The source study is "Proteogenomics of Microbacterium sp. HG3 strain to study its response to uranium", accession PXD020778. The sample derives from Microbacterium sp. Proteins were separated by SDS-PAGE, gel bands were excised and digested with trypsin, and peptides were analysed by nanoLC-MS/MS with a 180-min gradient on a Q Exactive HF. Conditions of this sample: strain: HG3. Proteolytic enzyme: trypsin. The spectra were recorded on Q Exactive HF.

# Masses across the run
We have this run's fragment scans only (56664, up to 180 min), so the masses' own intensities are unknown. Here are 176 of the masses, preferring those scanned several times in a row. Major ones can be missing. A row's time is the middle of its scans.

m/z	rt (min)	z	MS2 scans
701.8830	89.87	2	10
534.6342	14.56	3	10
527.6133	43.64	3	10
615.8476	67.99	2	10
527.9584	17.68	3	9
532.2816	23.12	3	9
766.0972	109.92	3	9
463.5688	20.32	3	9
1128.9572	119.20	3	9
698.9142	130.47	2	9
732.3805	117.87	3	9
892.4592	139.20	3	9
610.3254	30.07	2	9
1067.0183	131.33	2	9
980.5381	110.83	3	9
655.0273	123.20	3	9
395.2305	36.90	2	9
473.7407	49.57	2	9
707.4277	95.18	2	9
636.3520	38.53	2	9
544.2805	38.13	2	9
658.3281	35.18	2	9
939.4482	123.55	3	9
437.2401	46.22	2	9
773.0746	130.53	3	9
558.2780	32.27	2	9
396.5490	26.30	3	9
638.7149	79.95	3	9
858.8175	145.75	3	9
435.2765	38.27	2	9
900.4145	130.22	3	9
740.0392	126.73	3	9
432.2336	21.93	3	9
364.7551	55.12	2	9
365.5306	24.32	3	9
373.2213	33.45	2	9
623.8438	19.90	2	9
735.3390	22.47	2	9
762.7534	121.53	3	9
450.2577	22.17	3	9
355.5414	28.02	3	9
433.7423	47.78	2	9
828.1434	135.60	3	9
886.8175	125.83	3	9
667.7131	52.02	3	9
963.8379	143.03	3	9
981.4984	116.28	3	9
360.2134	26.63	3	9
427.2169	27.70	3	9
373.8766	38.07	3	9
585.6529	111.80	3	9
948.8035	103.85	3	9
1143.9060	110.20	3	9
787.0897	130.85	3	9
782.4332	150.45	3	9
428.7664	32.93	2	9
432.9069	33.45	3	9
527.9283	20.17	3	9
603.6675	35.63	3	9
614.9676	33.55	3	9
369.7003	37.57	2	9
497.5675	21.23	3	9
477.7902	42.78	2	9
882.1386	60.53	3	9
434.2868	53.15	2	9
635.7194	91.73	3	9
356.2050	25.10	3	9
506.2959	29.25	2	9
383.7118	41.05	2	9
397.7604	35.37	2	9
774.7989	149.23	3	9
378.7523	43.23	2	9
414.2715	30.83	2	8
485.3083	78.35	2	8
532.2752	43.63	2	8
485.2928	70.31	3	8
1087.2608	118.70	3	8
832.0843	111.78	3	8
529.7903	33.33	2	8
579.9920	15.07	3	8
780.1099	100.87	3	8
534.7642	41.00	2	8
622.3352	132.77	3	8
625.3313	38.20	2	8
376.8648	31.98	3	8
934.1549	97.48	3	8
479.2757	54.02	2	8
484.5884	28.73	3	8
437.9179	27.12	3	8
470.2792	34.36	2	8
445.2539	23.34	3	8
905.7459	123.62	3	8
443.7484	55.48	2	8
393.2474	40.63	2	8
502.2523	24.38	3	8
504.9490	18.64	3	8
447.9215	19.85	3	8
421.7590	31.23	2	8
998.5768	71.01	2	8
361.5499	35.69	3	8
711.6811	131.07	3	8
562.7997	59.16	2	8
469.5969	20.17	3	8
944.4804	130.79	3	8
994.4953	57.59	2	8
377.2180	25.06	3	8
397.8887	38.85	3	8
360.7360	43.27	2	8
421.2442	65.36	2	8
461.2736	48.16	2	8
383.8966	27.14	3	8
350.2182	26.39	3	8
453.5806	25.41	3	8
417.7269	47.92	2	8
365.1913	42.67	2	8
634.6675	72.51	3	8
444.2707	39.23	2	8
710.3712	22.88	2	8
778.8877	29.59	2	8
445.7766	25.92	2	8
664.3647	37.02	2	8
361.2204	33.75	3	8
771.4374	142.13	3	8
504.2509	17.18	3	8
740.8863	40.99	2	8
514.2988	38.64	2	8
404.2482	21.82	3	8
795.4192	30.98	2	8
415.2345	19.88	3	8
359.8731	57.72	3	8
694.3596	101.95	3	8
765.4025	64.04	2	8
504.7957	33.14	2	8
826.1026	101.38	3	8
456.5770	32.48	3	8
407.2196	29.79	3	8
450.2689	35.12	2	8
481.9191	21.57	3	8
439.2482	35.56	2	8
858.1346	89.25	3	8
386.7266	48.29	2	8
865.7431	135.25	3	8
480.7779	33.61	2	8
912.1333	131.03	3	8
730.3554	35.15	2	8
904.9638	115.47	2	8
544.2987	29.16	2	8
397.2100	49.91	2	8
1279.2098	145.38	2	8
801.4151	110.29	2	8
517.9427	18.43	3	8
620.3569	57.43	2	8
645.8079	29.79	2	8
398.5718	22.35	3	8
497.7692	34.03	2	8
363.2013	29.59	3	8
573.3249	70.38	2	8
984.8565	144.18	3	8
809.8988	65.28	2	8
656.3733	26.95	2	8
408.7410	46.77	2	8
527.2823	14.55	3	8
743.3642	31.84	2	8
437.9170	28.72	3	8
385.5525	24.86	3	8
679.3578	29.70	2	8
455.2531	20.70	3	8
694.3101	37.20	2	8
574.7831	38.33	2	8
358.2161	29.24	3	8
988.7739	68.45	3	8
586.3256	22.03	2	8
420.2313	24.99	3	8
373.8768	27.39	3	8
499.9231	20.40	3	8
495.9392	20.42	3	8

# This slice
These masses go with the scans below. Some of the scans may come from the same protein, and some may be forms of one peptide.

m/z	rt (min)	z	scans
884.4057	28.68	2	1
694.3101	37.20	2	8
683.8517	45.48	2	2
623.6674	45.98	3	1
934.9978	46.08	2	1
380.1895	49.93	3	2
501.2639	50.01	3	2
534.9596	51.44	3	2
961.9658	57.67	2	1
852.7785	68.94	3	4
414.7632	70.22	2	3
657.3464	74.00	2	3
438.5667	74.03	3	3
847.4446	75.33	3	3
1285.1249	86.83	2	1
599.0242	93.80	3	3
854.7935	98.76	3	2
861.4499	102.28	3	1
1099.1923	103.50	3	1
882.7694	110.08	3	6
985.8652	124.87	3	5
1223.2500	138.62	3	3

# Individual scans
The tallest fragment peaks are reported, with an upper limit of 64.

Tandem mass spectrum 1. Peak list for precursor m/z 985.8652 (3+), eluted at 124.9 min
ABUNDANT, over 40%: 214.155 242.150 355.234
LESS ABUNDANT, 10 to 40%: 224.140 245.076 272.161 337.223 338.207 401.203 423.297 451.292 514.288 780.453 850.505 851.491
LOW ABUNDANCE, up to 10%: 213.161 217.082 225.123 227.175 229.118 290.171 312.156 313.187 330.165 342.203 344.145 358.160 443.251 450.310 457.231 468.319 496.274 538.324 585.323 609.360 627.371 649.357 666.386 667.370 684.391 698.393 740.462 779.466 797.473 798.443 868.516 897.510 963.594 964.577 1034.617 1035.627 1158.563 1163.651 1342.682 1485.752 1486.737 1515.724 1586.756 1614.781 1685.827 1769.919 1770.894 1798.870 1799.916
Candidate: QILISELALAEKTDEDKAGALLDEVLAS (highly likely)
From: CarD family transcriptional regulator (NMQ05_13695, A0ACD4B3E5, Microbacterium maritypicum)
Marked peaks: 290.171 = y3, 242.150 = b2, 355.234 = b3, 468.319 = b4, 684.391 = b6, 797.473 = b7, 868.516 = b8, 1769.919 = b16, 272.161 = y3-18, 585.323 = y12-17^2+, 224.140 = b2-18, 225.123 = b2-17, 337.223 = b3-18, 338.207 = b3-17, 450.310 = b4-18, 451.292 = b4-17, 538.324 = b5-17, 666.386 = b6-18, 667.370 = b6-17, 779.466 = b7-18, 780.453 = b7-17, 850.505 = b8-18, 851.491 = b8-17, 963.594 = b9-18, 964.577 = b9-17, 1034.617 = b10-18, 214.155 = a2, 213.161 = int VL, 217.082 = int SE, 227.175 = int IL, 229.118 = int LD, 245.076 = int DE, 312.156 = int ISE-18, 313.187 = int AGAL, 330.165 = int ISE, 342.203 = int LLD, 344.145 = int DEV, 358.160 = int LDE, 401.203 = int SELA, 443.251 = int LISE, 457.231 = int LDEV, 1035.627 = b10-18 13C

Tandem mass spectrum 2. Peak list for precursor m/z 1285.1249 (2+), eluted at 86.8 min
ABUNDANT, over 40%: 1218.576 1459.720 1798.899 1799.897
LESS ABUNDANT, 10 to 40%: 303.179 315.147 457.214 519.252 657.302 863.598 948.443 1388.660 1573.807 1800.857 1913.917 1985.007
Candidate: AGWAAEANPEIAGIAAGAAAATDSEQR (highly likely)
Marked peaks: 303.179 = y2, 519.252 = y4, 948.443 = y9, 1218.576 = y13, 1459.720 = y16, 1798.899 = y19, 315.147 = b3, 657.302 = b7, 1799.897 = y19 13C

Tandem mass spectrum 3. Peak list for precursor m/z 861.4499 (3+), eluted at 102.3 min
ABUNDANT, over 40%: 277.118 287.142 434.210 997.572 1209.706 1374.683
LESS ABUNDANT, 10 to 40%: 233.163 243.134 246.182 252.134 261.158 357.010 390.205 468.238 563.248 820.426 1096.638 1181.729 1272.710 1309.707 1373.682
Candidate: [Acetyl]-MLFEVGETVVYPHHGAATIIEVK (about even)
From: CarD family transcriptional regulator (NMQ05_13695, A0ACD4B3E5, Microbacterium maritypicum), if the peptide is right
Marked peaks: 246.182 = y2, 1272.710 = y12, 287.142 = b2, 434.210 = b3, 563.248 = b4, 390.205 = int LFE

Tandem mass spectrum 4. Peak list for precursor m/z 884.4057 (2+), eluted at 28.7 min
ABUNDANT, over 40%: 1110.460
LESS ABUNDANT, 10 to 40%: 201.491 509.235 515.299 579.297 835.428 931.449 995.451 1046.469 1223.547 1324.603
Candidate: LDGGTTIDC[Carbamidomethyl]GQAGTVM[Oxidation]R (highly likely)
Marked peaks: 579.297 = y5, 995.451 = y9, 1110.460 = y10, 1223.547 = y11, 1324.603 = y12, 515.299 = y5-64, 931.449 = y9-64, 1046.469 = y10-64

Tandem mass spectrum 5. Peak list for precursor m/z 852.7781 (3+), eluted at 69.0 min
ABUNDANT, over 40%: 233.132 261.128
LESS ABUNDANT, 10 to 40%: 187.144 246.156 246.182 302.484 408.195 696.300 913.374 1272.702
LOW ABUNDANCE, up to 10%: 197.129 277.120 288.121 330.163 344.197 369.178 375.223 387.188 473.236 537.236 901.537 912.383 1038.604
Candidate: M[Oxidation]LFEVGETVVYPHHGAATIIEVK (highly likely)
From: CarD family transcriptional regulator (NMQ05_13695, A0ACD4B3E5, Microbacterium maritypicum)
Marked peaks: 246.182 = y2, 375.223 = y3, 901.537 = y9, 1038.604 = y10, 1272.702 = y12, 261.128 = b2, 408.195 = b3, 537.236 = b4, 197.129 = b2-64, 344.197 = b3-64, 233.132 = a2, 277.120 = int FE, 288.121 = int GET, 387.188 = int VGET

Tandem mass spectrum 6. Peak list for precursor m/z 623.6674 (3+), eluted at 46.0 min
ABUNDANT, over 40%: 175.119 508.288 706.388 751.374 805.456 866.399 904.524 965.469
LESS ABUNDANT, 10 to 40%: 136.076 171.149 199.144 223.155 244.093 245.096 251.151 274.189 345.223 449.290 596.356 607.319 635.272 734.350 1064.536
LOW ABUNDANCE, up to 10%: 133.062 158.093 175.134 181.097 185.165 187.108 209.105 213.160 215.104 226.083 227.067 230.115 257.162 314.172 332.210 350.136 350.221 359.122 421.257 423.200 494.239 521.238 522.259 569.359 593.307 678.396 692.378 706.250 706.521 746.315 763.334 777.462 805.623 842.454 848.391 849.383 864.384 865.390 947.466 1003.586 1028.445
Candidate: VIAHGEVVVVDQDYAVR (almost certain)
Marked peaks: 175.119 = y1, 274.189 = y2, 345.223 = y3, 508.288 = y4, 751.374 = y6, 866.399 = y7, 965.469 = y8, 1064.536 = y9, 213.160 = b2, 421.257 = b4, 607.319 = b6, 706.388 = b7, 805.456 = b8, 904.524 = b9, 1003.586 = b10, 158.093 = y1-17, 257.162 = y2-17, 734.350 = y6-17, 848.391 = y7-18, 947.466 = y8-18, 185.165 = a2, 678.396 = a7, 777.462 = a8, 171.149 = int VV-28, 187.108 = int VD-28, 199.144 = int VV, 209.105 = int AH, 215.104 = int VD, 244.093 = int DQ, 314.172 = int VVD, 350.136 = int DYA, 359.122 = int DQD, 423.200 = int HGEV, 136.076 = imm. Y
Probable co-eluting peptide: HLVVFPM[Oxidation]YTQNGSSDR (3+, m/z 622.96): 251.151 = b2, 350.221 = b3, 449.290 = b4, 596.356 = b5, 635.272 = y6, 763.334 = y7, 864.384 = y8

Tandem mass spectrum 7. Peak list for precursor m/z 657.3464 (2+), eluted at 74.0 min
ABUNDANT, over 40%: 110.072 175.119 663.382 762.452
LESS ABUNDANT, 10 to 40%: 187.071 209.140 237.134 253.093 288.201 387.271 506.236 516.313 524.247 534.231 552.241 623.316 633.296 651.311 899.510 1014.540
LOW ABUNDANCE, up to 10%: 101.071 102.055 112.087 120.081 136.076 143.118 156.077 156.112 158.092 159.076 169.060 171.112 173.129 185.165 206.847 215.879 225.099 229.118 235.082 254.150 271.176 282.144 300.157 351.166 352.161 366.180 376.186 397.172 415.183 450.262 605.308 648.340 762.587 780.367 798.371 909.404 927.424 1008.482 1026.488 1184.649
Candidate: EGLDHVFEVLR (almost certain)
From: CarD family transcriptional regulator (NMQ05_13695, A0ACD4B3E5, Microbacterium maritypicum)
Marked peaks: 175.119 = y1, 288.201 = y2, 387.271 = y3, 516.313 = y4, 663.382 = y5, 762.452 = y6, 899.510 = y7, 450.262 = y7^2+, 1014.540 = y8, 1184.649 = y10, 187.071 = b2, 300.157 = b3, 415.183 = b4, 552.241 = b5, 651.311 = b6, 798.371 = b7, 927.424 = b8, 1026.488 = b9, 158.092 = y1-17, 271.176 = y2-17, 169.060 = b2-18, 282.144 = b3-18, 397.172 = b4-18, 534.231 = b5-18, 633.296 = b6-18, 780.367 = b7-18, 909.404 = b8-18, 1008.482 = b9-18, 102.055 = a1, 159.076 = a2, 524.247 = a5, 623.316 = a6, 648.340 = parent-18^2+, 143.118 = int GL-28, 171.112 = int GL, 209.140 = int HV-28, 225.099 = int DH-28, 229.118 = int LD, 237.134 = int HV, 253.093 = int DH, 352.161 = int DHV, 366.180 = int LDH, 376.186 = int VFE, 110.072 = imm. H, 112.087 = imm. R-17, 120.081 = imm. F

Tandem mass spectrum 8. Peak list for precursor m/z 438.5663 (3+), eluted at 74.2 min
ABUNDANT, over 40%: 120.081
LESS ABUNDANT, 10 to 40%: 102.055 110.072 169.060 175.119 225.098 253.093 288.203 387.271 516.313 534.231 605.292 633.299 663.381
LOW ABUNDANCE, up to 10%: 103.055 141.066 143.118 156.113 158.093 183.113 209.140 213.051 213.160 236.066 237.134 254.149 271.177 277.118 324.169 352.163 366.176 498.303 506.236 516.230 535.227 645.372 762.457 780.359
Same neutral mass as scan 7, at another charge and at about the same time. The peaks in common include that scan's y1, y2, y3, y4, y5 and y6.
Candidate: EGLDHVFEVLR (almost certain)
From: CarD family transcriptional regulator (NMQ05_13695, A0ACD4B3E5, Microbacterium maritypicum)
Marked peaks: 175.119 = y1, 288.203 = y2, 387.271 = y3, 516.313 = y4, 663.381 = y5, 762.457 = y6, 158.093 = y1-17, 271.177 = y2-17, 498.303 = y4-18, 645.372 = y5-18, 169.060 = b2-18, 534.231 = b5-18, 633.299 = b6-18, 102.055 = a1, 209.140 = int HV-28, 213.160 = int VL, 225.098 = int DH-28, 237.134 = int HV, 253.093 = int DH, 277.118 = int FE, 352.163 = int DHV, 366.176 = int LDH, 110.072 = imm. H, 120.081 = imm. F

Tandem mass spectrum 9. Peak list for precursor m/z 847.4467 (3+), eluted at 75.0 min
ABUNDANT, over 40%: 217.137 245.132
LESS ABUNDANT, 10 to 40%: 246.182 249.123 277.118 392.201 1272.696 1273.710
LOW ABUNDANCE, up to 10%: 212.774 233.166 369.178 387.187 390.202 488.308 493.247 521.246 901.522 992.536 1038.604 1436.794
Relative to scan 5, the neutral mass is about 15.99 Da lighter. Recurring here: scan 5's y2, y9, y10 and y12. Moved by the same mass: that scan's b2 to 245.132, b3 to 392.201, b4 to 521.246.
Candidate: MLFEVGETVVYPHHGAATIIEVK (highly likely)
From: CarD family transcriptional regulator (NMQ05_13695, A0ACD4B3E5, Microbacterium maritypicum)
Marked peaks: 246.182 = y2, 488.308 = y4, 901.522 = y9, 1038.604 = y10, 1272.696 = y12, 245.132 = b2, 392.201 = b3, 521.246 = b4, 217.137 = a2, 493.247 = a4, 249.123 = int FE-28, 277.118 = int FE, 387.187 = int VGET, 390.202 = int LFE

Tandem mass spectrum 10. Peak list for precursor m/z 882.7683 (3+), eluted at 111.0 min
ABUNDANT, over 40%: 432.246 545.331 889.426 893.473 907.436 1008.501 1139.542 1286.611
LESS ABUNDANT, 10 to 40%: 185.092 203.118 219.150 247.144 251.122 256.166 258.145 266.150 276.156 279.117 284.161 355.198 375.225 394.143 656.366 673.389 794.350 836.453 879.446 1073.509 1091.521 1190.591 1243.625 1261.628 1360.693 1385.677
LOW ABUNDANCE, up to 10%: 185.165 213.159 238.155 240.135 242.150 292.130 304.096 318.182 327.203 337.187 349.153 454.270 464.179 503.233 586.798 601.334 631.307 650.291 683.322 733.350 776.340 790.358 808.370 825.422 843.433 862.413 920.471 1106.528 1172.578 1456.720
Candidate: VGTFGGM[Oxidation]QIPSVAVFMDGYQLGVEK (almost certain)
From: BMP family ABC transporter substrate-binding protein (NMQ05_06230, A0ACD4B9L2, Microbacterium maritypicum)
Marked peaks: 276.156 = y2, 375.225 = y3, 432.246 = y4, 545.331 = y5, 673.389 = y6, 836.453 = y7, 893.473 = y8, 1008.501 = y9, 1139.542 = y10, 1286.611 = y11, 1385.677 = y12, 1456.720 = y13, 258.145 = b3, 794.350 = b8, 907.436 = b9, 1091.521 = b11, 1190.591 = b12, 1261.628 = b13, 1360.693 = b14, 656.366 = y6-17, 240.135 = b3-18, 776.340 = b8-18, 843.433 = b9-64, 889.426 = b9-18, 1073.509 = b11-18, 1172.578 = b12-18, 1243.625 = b13-18, 879.446 = a9, 185.092 = int PS, 219.150 = int VF-28, 242.150 = int QI, 247.144 = int VF, 251.122 = int FM-28, 266.150 = int PSV-18, 279.117 = int FM, 284.161 = int PSV, 292.130 = int YQ, 304.096 = int MDG, 318.182 = int AVF, 349.153 = int GYQ, 355.198 = int PSVA, 394.143 = int FMD, 454.270 = int PSVAV, 464.179 = int DGYQ, 601.334 = int PSVAVF

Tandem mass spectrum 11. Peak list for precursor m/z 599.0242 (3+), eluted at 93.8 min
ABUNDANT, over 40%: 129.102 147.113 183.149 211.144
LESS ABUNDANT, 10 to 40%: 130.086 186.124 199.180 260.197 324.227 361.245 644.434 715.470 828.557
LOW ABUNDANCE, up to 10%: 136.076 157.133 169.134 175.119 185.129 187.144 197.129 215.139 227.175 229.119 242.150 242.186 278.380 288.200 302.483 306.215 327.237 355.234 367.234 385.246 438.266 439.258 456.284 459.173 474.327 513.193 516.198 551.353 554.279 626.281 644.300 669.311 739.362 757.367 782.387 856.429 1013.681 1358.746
Candidate: LPLIDDDGKLAGLITIK (highly likely) or LPLVDDEGKLAGLITIK (less likely)
Marked peaks (top candidate): 147.113 = y1, 260.197 = y2, 361.245 = y3, 474.327 = y4, 644.434 = y6, 715.470 = y7, 828.557 = y8, 1013.681 = y10, 1358.746 = y13, 211.144 = b2, 324.227 = b3, 782.387 = b7, 129.102 = y1-18, 130.086 = y1-17, 242.186 = y2-18, 306.215 = b3-18, 183.149 = a2, 157.133 = int LA-28, 185.129 = int LA, 186.124 = int GK, 187.144 = int IT-28, 197.129 = int IT-18, 199.180 = int LI-28, 215.139 = int IT, 227.175 = int LI, 229.119 = int ID, 242.150 = int LAG, 355.234 = int LAGL, 385.246 = int GLIT, 439.258 = int PLID, 459.173 = int IDDD, 554.279 = int PLIDD, 669.311 = int PLIDDD

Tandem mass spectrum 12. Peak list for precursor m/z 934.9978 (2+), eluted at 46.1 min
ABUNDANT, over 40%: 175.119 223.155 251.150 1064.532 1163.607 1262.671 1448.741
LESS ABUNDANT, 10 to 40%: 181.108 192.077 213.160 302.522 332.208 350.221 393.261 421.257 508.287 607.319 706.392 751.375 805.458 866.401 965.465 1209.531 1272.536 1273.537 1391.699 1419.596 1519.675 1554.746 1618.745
The same neutral mass as scan 6, at another charge and at about the same time. Shared peaks include that scan's b7, b8, y1, y4, y6, y7, y8 and y9.
Candidate: VIAHGEVVVVDQDYAVR (almost certain)
Marked peaks: 175.119 = y1, 508.287 = y4, 751.375 = y6, 866.401 = y7, 965.465 = y8, 1064.532 = y9, 1163.607 = y10, 1262.671 = y11, 1448.741 = y13, 213.160 = b2, 421.257 = b4, 607.319 = b6, 706.392 = b7, 805.458 = b8, 393.261 = a4

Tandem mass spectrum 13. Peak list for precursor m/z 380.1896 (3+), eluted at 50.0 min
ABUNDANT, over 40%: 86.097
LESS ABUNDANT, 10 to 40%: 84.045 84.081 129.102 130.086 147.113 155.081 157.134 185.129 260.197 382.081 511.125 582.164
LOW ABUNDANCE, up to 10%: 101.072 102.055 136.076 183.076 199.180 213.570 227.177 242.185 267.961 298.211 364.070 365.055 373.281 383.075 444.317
Candidate: unknown

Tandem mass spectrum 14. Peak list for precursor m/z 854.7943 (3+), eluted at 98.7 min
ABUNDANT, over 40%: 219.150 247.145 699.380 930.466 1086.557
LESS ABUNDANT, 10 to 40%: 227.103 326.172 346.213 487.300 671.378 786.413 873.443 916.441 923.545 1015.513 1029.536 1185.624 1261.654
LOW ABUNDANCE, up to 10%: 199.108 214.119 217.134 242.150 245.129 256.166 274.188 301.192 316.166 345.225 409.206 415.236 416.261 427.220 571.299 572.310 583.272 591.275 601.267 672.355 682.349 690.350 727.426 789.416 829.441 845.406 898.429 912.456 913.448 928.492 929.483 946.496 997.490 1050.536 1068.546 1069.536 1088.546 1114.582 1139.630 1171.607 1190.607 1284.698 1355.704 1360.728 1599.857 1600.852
Candidate: AALQPVSGYQAVAGFLRREMALGR at M+1 (more likely than not)
From: FCD domain-containing protein (PWF71_14060, A0AAJ5VA05, Microbacterium maritypicum), if the peptide is right
Marked peaks: 345.225 = y3, 416.261 = y4, 256.166 = b3, 1015.513 = b10, 1086.557 = b11, 1185.624 = b12, 1068.546 = b11-18, 1069.536 = b11-17

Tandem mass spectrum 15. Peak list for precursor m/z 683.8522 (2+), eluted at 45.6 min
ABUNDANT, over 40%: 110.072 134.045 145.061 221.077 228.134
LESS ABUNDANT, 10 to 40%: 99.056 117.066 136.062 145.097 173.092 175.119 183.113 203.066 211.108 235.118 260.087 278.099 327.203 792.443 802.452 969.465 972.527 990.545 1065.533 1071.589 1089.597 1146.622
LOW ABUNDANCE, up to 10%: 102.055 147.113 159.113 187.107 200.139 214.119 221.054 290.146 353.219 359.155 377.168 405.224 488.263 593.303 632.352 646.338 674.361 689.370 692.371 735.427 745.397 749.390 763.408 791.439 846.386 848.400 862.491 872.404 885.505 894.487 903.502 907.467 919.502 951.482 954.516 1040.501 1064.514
Candidate: LNVAPHGLTSVGSD (almost certain)
Marked peaks: 134.045 = y1, 221.077 = y2, 278.099 = y3, 377.168 = y4, 872.404 = y9, 969.465 = y10, 1040.501 = y11, 228.134 = b2, 327.203 = b3, 632.352 = b6, 689.370 = b7, 802.452 = b8, 903.502 = b9, 990.545 = b10, 1089.597 = b11, 1146.622 = b12, 203.066 = y2-18, 260.087 = y3-18, 359.155 = y4-18, 211.108 = b2-17, 885.505 = b9-18, 972.527 = b10-18, 1071.589 = b11-18, 200.139 = a2, 117.066 = int GS-28, 145.061 = int GS, 159.113 = int SV-28, 187.107 = int SV, 214.119 = int NV, 235.118 = int PH, 405.224 = int VAPH, 593.303 = int PHGLTS, 110.072 = imm. H

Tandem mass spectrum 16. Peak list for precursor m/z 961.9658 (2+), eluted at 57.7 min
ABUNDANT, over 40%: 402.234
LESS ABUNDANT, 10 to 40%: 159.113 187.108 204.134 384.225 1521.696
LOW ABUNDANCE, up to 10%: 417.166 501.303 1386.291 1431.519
Candidate: SVDDMKDDFIQQVPTGK (highly likely)
From: Sugar ABC transporter substrate-binding protein (MLI01_03490, A0A4Y4B5H9, Microbacterium maritypicum)
Marked peaks: 204.134 = y2, 402.234 = y4, 501.303 = y5, 187.108 = b2, 1521.696 = b13, 384.225 = y4-18, 159.113 = a2

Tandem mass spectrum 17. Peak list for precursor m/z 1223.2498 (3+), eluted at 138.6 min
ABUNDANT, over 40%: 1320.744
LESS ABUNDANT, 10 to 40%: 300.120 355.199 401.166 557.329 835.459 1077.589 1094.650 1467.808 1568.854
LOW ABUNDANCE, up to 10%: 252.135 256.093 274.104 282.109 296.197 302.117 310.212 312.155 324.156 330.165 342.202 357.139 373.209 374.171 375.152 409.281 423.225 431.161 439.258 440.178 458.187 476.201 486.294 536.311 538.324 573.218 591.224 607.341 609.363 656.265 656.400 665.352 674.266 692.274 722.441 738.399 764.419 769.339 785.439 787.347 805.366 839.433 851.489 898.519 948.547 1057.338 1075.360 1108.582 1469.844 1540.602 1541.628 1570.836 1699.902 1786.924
Candidate: no confident match

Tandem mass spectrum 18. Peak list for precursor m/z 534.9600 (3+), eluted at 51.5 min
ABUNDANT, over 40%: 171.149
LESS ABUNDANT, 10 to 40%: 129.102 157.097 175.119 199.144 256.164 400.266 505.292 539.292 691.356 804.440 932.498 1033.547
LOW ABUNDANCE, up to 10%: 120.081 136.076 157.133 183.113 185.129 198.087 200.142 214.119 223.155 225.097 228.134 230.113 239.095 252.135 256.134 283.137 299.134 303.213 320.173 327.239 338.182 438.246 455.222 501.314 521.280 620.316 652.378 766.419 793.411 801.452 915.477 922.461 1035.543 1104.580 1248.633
Candidate: VVGVGSATQLADAMKR (almost certain)
Marked peaks: 175.119 = y1, 303.213 = y2, 505.292 = y4, 620.316 = y5, 691.356 = y6, 804.440 = y7, 932.498 = y8, 1033.547 = y9, 1104.580 = y10, 1248.633 = y12, 199.144 = b2, 256.164 = b3, 915.477 = y8-17, 171.149 = a2, 129.102 = int VG-28, 157.097 = int VG, 157.133 = int LA-28, 185.129 = int LA, 214.119 = int GVG, 230.113 = int TQ

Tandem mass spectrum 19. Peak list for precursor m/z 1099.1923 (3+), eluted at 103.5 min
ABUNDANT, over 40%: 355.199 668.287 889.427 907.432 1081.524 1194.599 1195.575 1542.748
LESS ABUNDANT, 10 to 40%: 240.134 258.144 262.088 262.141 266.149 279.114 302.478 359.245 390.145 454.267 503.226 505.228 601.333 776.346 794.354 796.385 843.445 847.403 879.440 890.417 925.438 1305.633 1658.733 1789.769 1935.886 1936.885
Against scan 10, the neutral mass is about 649.27 Da heavier. The peaks in common include scan 10's b3, b8 and b9. Shifted by that mass: scan 10's y2 to 925.438 (y7 here), y4 to 1081.524 (y9 here), y5 to 1194.599 (y10 here), y8 to 1542.748 (y13 here), y11 to 1935.886 (y16 here).
Candidate: VGTFGGM[Oxidation]QIPSVAVFMDGYQLGVEKYNEDK (highly likely)
From: BMP family ABC transporter substrate-binding protein (NMQ05_06230, A0ACD4B9L2, Microbacterium maritypicum)
Marked peaks: 262.141 = y2, 505.228 = y4, 668.287 = y5, 796.385 = y6, 925.438 = y7, 1081.524 = y9, 1194.599 = y10, 1542.748 = y13, 1935.886 = y16, 258.144 = b3, 794.354 = b8, 907.432 = b9, 1305.633 = y11-17, 240.134 = b3-18, 776.346 = b8-18, 889.427 = b9-18, 890.417 = b9-17, 879.440 = a9, 262.088 = int GGM[Oxidation], 355.199 = int PSVA, 390.145 = int GGM[Oxidation]Q, 454.267 = int PSVAV, 601.333 = int PSVAVF, 1936.885 = y16 13C

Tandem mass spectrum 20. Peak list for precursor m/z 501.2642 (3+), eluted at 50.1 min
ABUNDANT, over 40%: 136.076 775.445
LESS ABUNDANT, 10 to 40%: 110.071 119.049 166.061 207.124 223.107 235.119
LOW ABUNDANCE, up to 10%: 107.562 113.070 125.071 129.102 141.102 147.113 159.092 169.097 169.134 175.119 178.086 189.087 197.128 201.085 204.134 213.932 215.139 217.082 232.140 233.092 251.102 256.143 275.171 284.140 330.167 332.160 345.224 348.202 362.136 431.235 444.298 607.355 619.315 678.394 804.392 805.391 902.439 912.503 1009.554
Candidate: YSELPHPAYVLGR (almost certain)
From: DUF262 domain-containing protein (PWF71_07480, A0AAJ5VE26, Microbacterium maritypicum)
Marked peaks: 175.119 = y1, 232.140 = y2, 345.224 = y3, 607.355 = y5, 678.394 = y6, 775.445 = y7, 912.503 = y8, 1009.554 = y9, 251.102 = b2, 233.092 = b2-18, 362.136 = b3-18, 223.107 = a2, 141.102 = int PA-28, 169.097 = int PA, 189.087 = int SE-28, 207.124 = int PH-28, 217.082 = int SE, 235.119 = int PH, 330.167 = int SEL, 332.160 = int PAY, 348.202 = int LPH, 110.071 = imm. H, 136.076 = imm. Y

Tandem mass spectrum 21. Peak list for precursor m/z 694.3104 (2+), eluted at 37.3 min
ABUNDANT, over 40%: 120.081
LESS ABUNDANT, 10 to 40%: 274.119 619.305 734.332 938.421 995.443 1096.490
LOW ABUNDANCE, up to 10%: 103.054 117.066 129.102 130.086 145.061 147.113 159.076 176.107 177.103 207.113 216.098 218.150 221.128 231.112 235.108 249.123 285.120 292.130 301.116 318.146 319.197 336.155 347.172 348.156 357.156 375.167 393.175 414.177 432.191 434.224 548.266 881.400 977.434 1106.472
Candidate: GSFTGGFDANDTAK (almost certain)
From: BMP family ABC transporter substrate-binding protein (NMQ05_06230, A0ACD4B9L2, Microbacterium maritypicum)
Marked peaks: 147.113 = y1, 218.150 = y2, 319.197 = y3, 434.224 = y4, 548.266 = y5, 619.305 = y6, 734.332 = y7, 881.400 = y8, 938.421 = y9, 995.443 = y10, 1096.490 = y11, 145.061 = b2, 292.130 = b3, 393.175 = b4, 129.102 = y1-18, 130.086 = y1-17, 977.434 = y10-18, 274.119 = b3-18, 375.167 = b4-18, 432.191 = b5-18, 117.066 = a2, 159.076 = int TG, 207.113 = int SF-28, 216.098 = int TGG, 221.128 = int FT-28, 231.112 = int FT-18, 235.108 = int SF, 249.123 = int FT, 301.116 = int DAN, 318.146 = int SFT-18, 336.155 = int SFT, 120.081 = imm. F

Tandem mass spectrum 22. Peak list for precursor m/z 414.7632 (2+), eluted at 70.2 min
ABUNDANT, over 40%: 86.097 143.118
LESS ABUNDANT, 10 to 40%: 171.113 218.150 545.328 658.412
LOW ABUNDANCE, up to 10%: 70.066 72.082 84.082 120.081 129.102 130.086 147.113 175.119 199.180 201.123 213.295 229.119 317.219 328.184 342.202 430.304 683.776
Candidate: GLLDIVAK (almost certain)
Marked peaks: 147.113 = y1, 218.150 = y2, 317.219 = y3, 430.304 = y4, 545.328 = y5, 658.412 = y6, 171.113 = b2, 129.102 = y1-18, 130.086 = y1-17, 201.123 = y2-17, 143.118 = a2, 229.119 = int LD, 342.202 = int LLD, 72.082 = imm. V, 84.082 = imm. K-17, 86.097 = imm. L/I

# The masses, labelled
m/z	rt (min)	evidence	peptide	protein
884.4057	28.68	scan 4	LDGGTTIDC[Carbamidomethyl]GQAGTVM[Oxidation]R	-
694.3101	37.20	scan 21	GSFTGGFDANDTAK	BMP family ABC transporter substrate-binding protein (A0ACD4B9L2)
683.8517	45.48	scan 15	LNVAPHGLTSVGSD	-
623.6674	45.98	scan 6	VIAHGEVVVVDQDYAVR	-
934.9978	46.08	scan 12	VIAHGEVVVVDQDYAVR	-
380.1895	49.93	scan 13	unknown	-
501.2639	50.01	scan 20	YSELPHPAYVLGR	DUF262 domain-containing protein (A0AAJ5VE26)
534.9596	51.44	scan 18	VVGVGSATQLADAMKR	-
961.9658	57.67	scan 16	SVDDMKDDFIQQVPTGK	Sugar ABC transporter substrate-binding protein (A0A4Y4B5H9)
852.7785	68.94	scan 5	M[Oxidation]LFEVGETVVYPHHGAATIIEVK	CarD family transcriptional regulator (A0ACD4B3E5)
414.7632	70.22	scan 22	GLLDIVAK	-
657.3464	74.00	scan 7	EGLDHVFEVLR	CarD family transcriptional regulator (A0ACD4B3E5)
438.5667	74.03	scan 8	EGLDHVFEVLR	CarD family transcriptional regulator (A0ACD4B3E5)
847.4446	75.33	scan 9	MLFEVGETVVYPHHGAATIIEVK	CarD family transcriptional regulator (A0ACD4B3E5)
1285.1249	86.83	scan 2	AGWAAEANPEIAGIAAGAAAATDSEQR	-
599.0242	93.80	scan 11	LPLIDDDGKLAGLITIK	-
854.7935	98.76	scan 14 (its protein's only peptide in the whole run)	AALQPVSGYQAVAGFLRREMALGR at M+1 (uncertain)	FCD domain-containing protein (A0AAJ5VA05), if the peptide is right (rests on one peptide)
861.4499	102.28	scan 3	[Acetyl]-MLFEVGETVVYPHHGAATIIEVK (uncertain)	CarD family transcriptional regulator (A0ACD4B3E5), if the peptide is right
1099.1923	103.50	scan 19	VGTFGGM[Oxidation]QIPSVAVFMDGYQLGVEKYNEDK	BMP family ABC transporter substrate-binding protein (A0ACD4B9L2)
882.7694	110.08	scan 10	VGTFGGM[Oxidation]QIPSVAVFMDGYQLGVEK	BMP family ABC transporter substrate-binding protein (A0ACD4B9L2)
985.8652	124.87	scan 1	QILISELALAEKTDEDKAGALLDEVLAS	CarD family transcriptional regulator (A0ACD4B3E5)
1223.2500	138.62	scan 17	unknown	-

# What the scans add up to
- Scans 1, 5, 7, 8 and 9: 3 peptides of CarD family transcriptional regulator (NMQ05_13695, A0ACD4B3E5, Microbacterium maritypicum). These scans cover residues 1-23, 65-75 and 133-160 of its 160 residues. Scan 3 may belong here too.
- Scans 10, 19 and 21: 3 peptides of BMP family ABC transporter substrate-binding protein (NMQ05_06230, A0ACD4B9L2, Microbacterium maritypicum). These scans cover residues 178-207 and 223-236 of its 373 residues.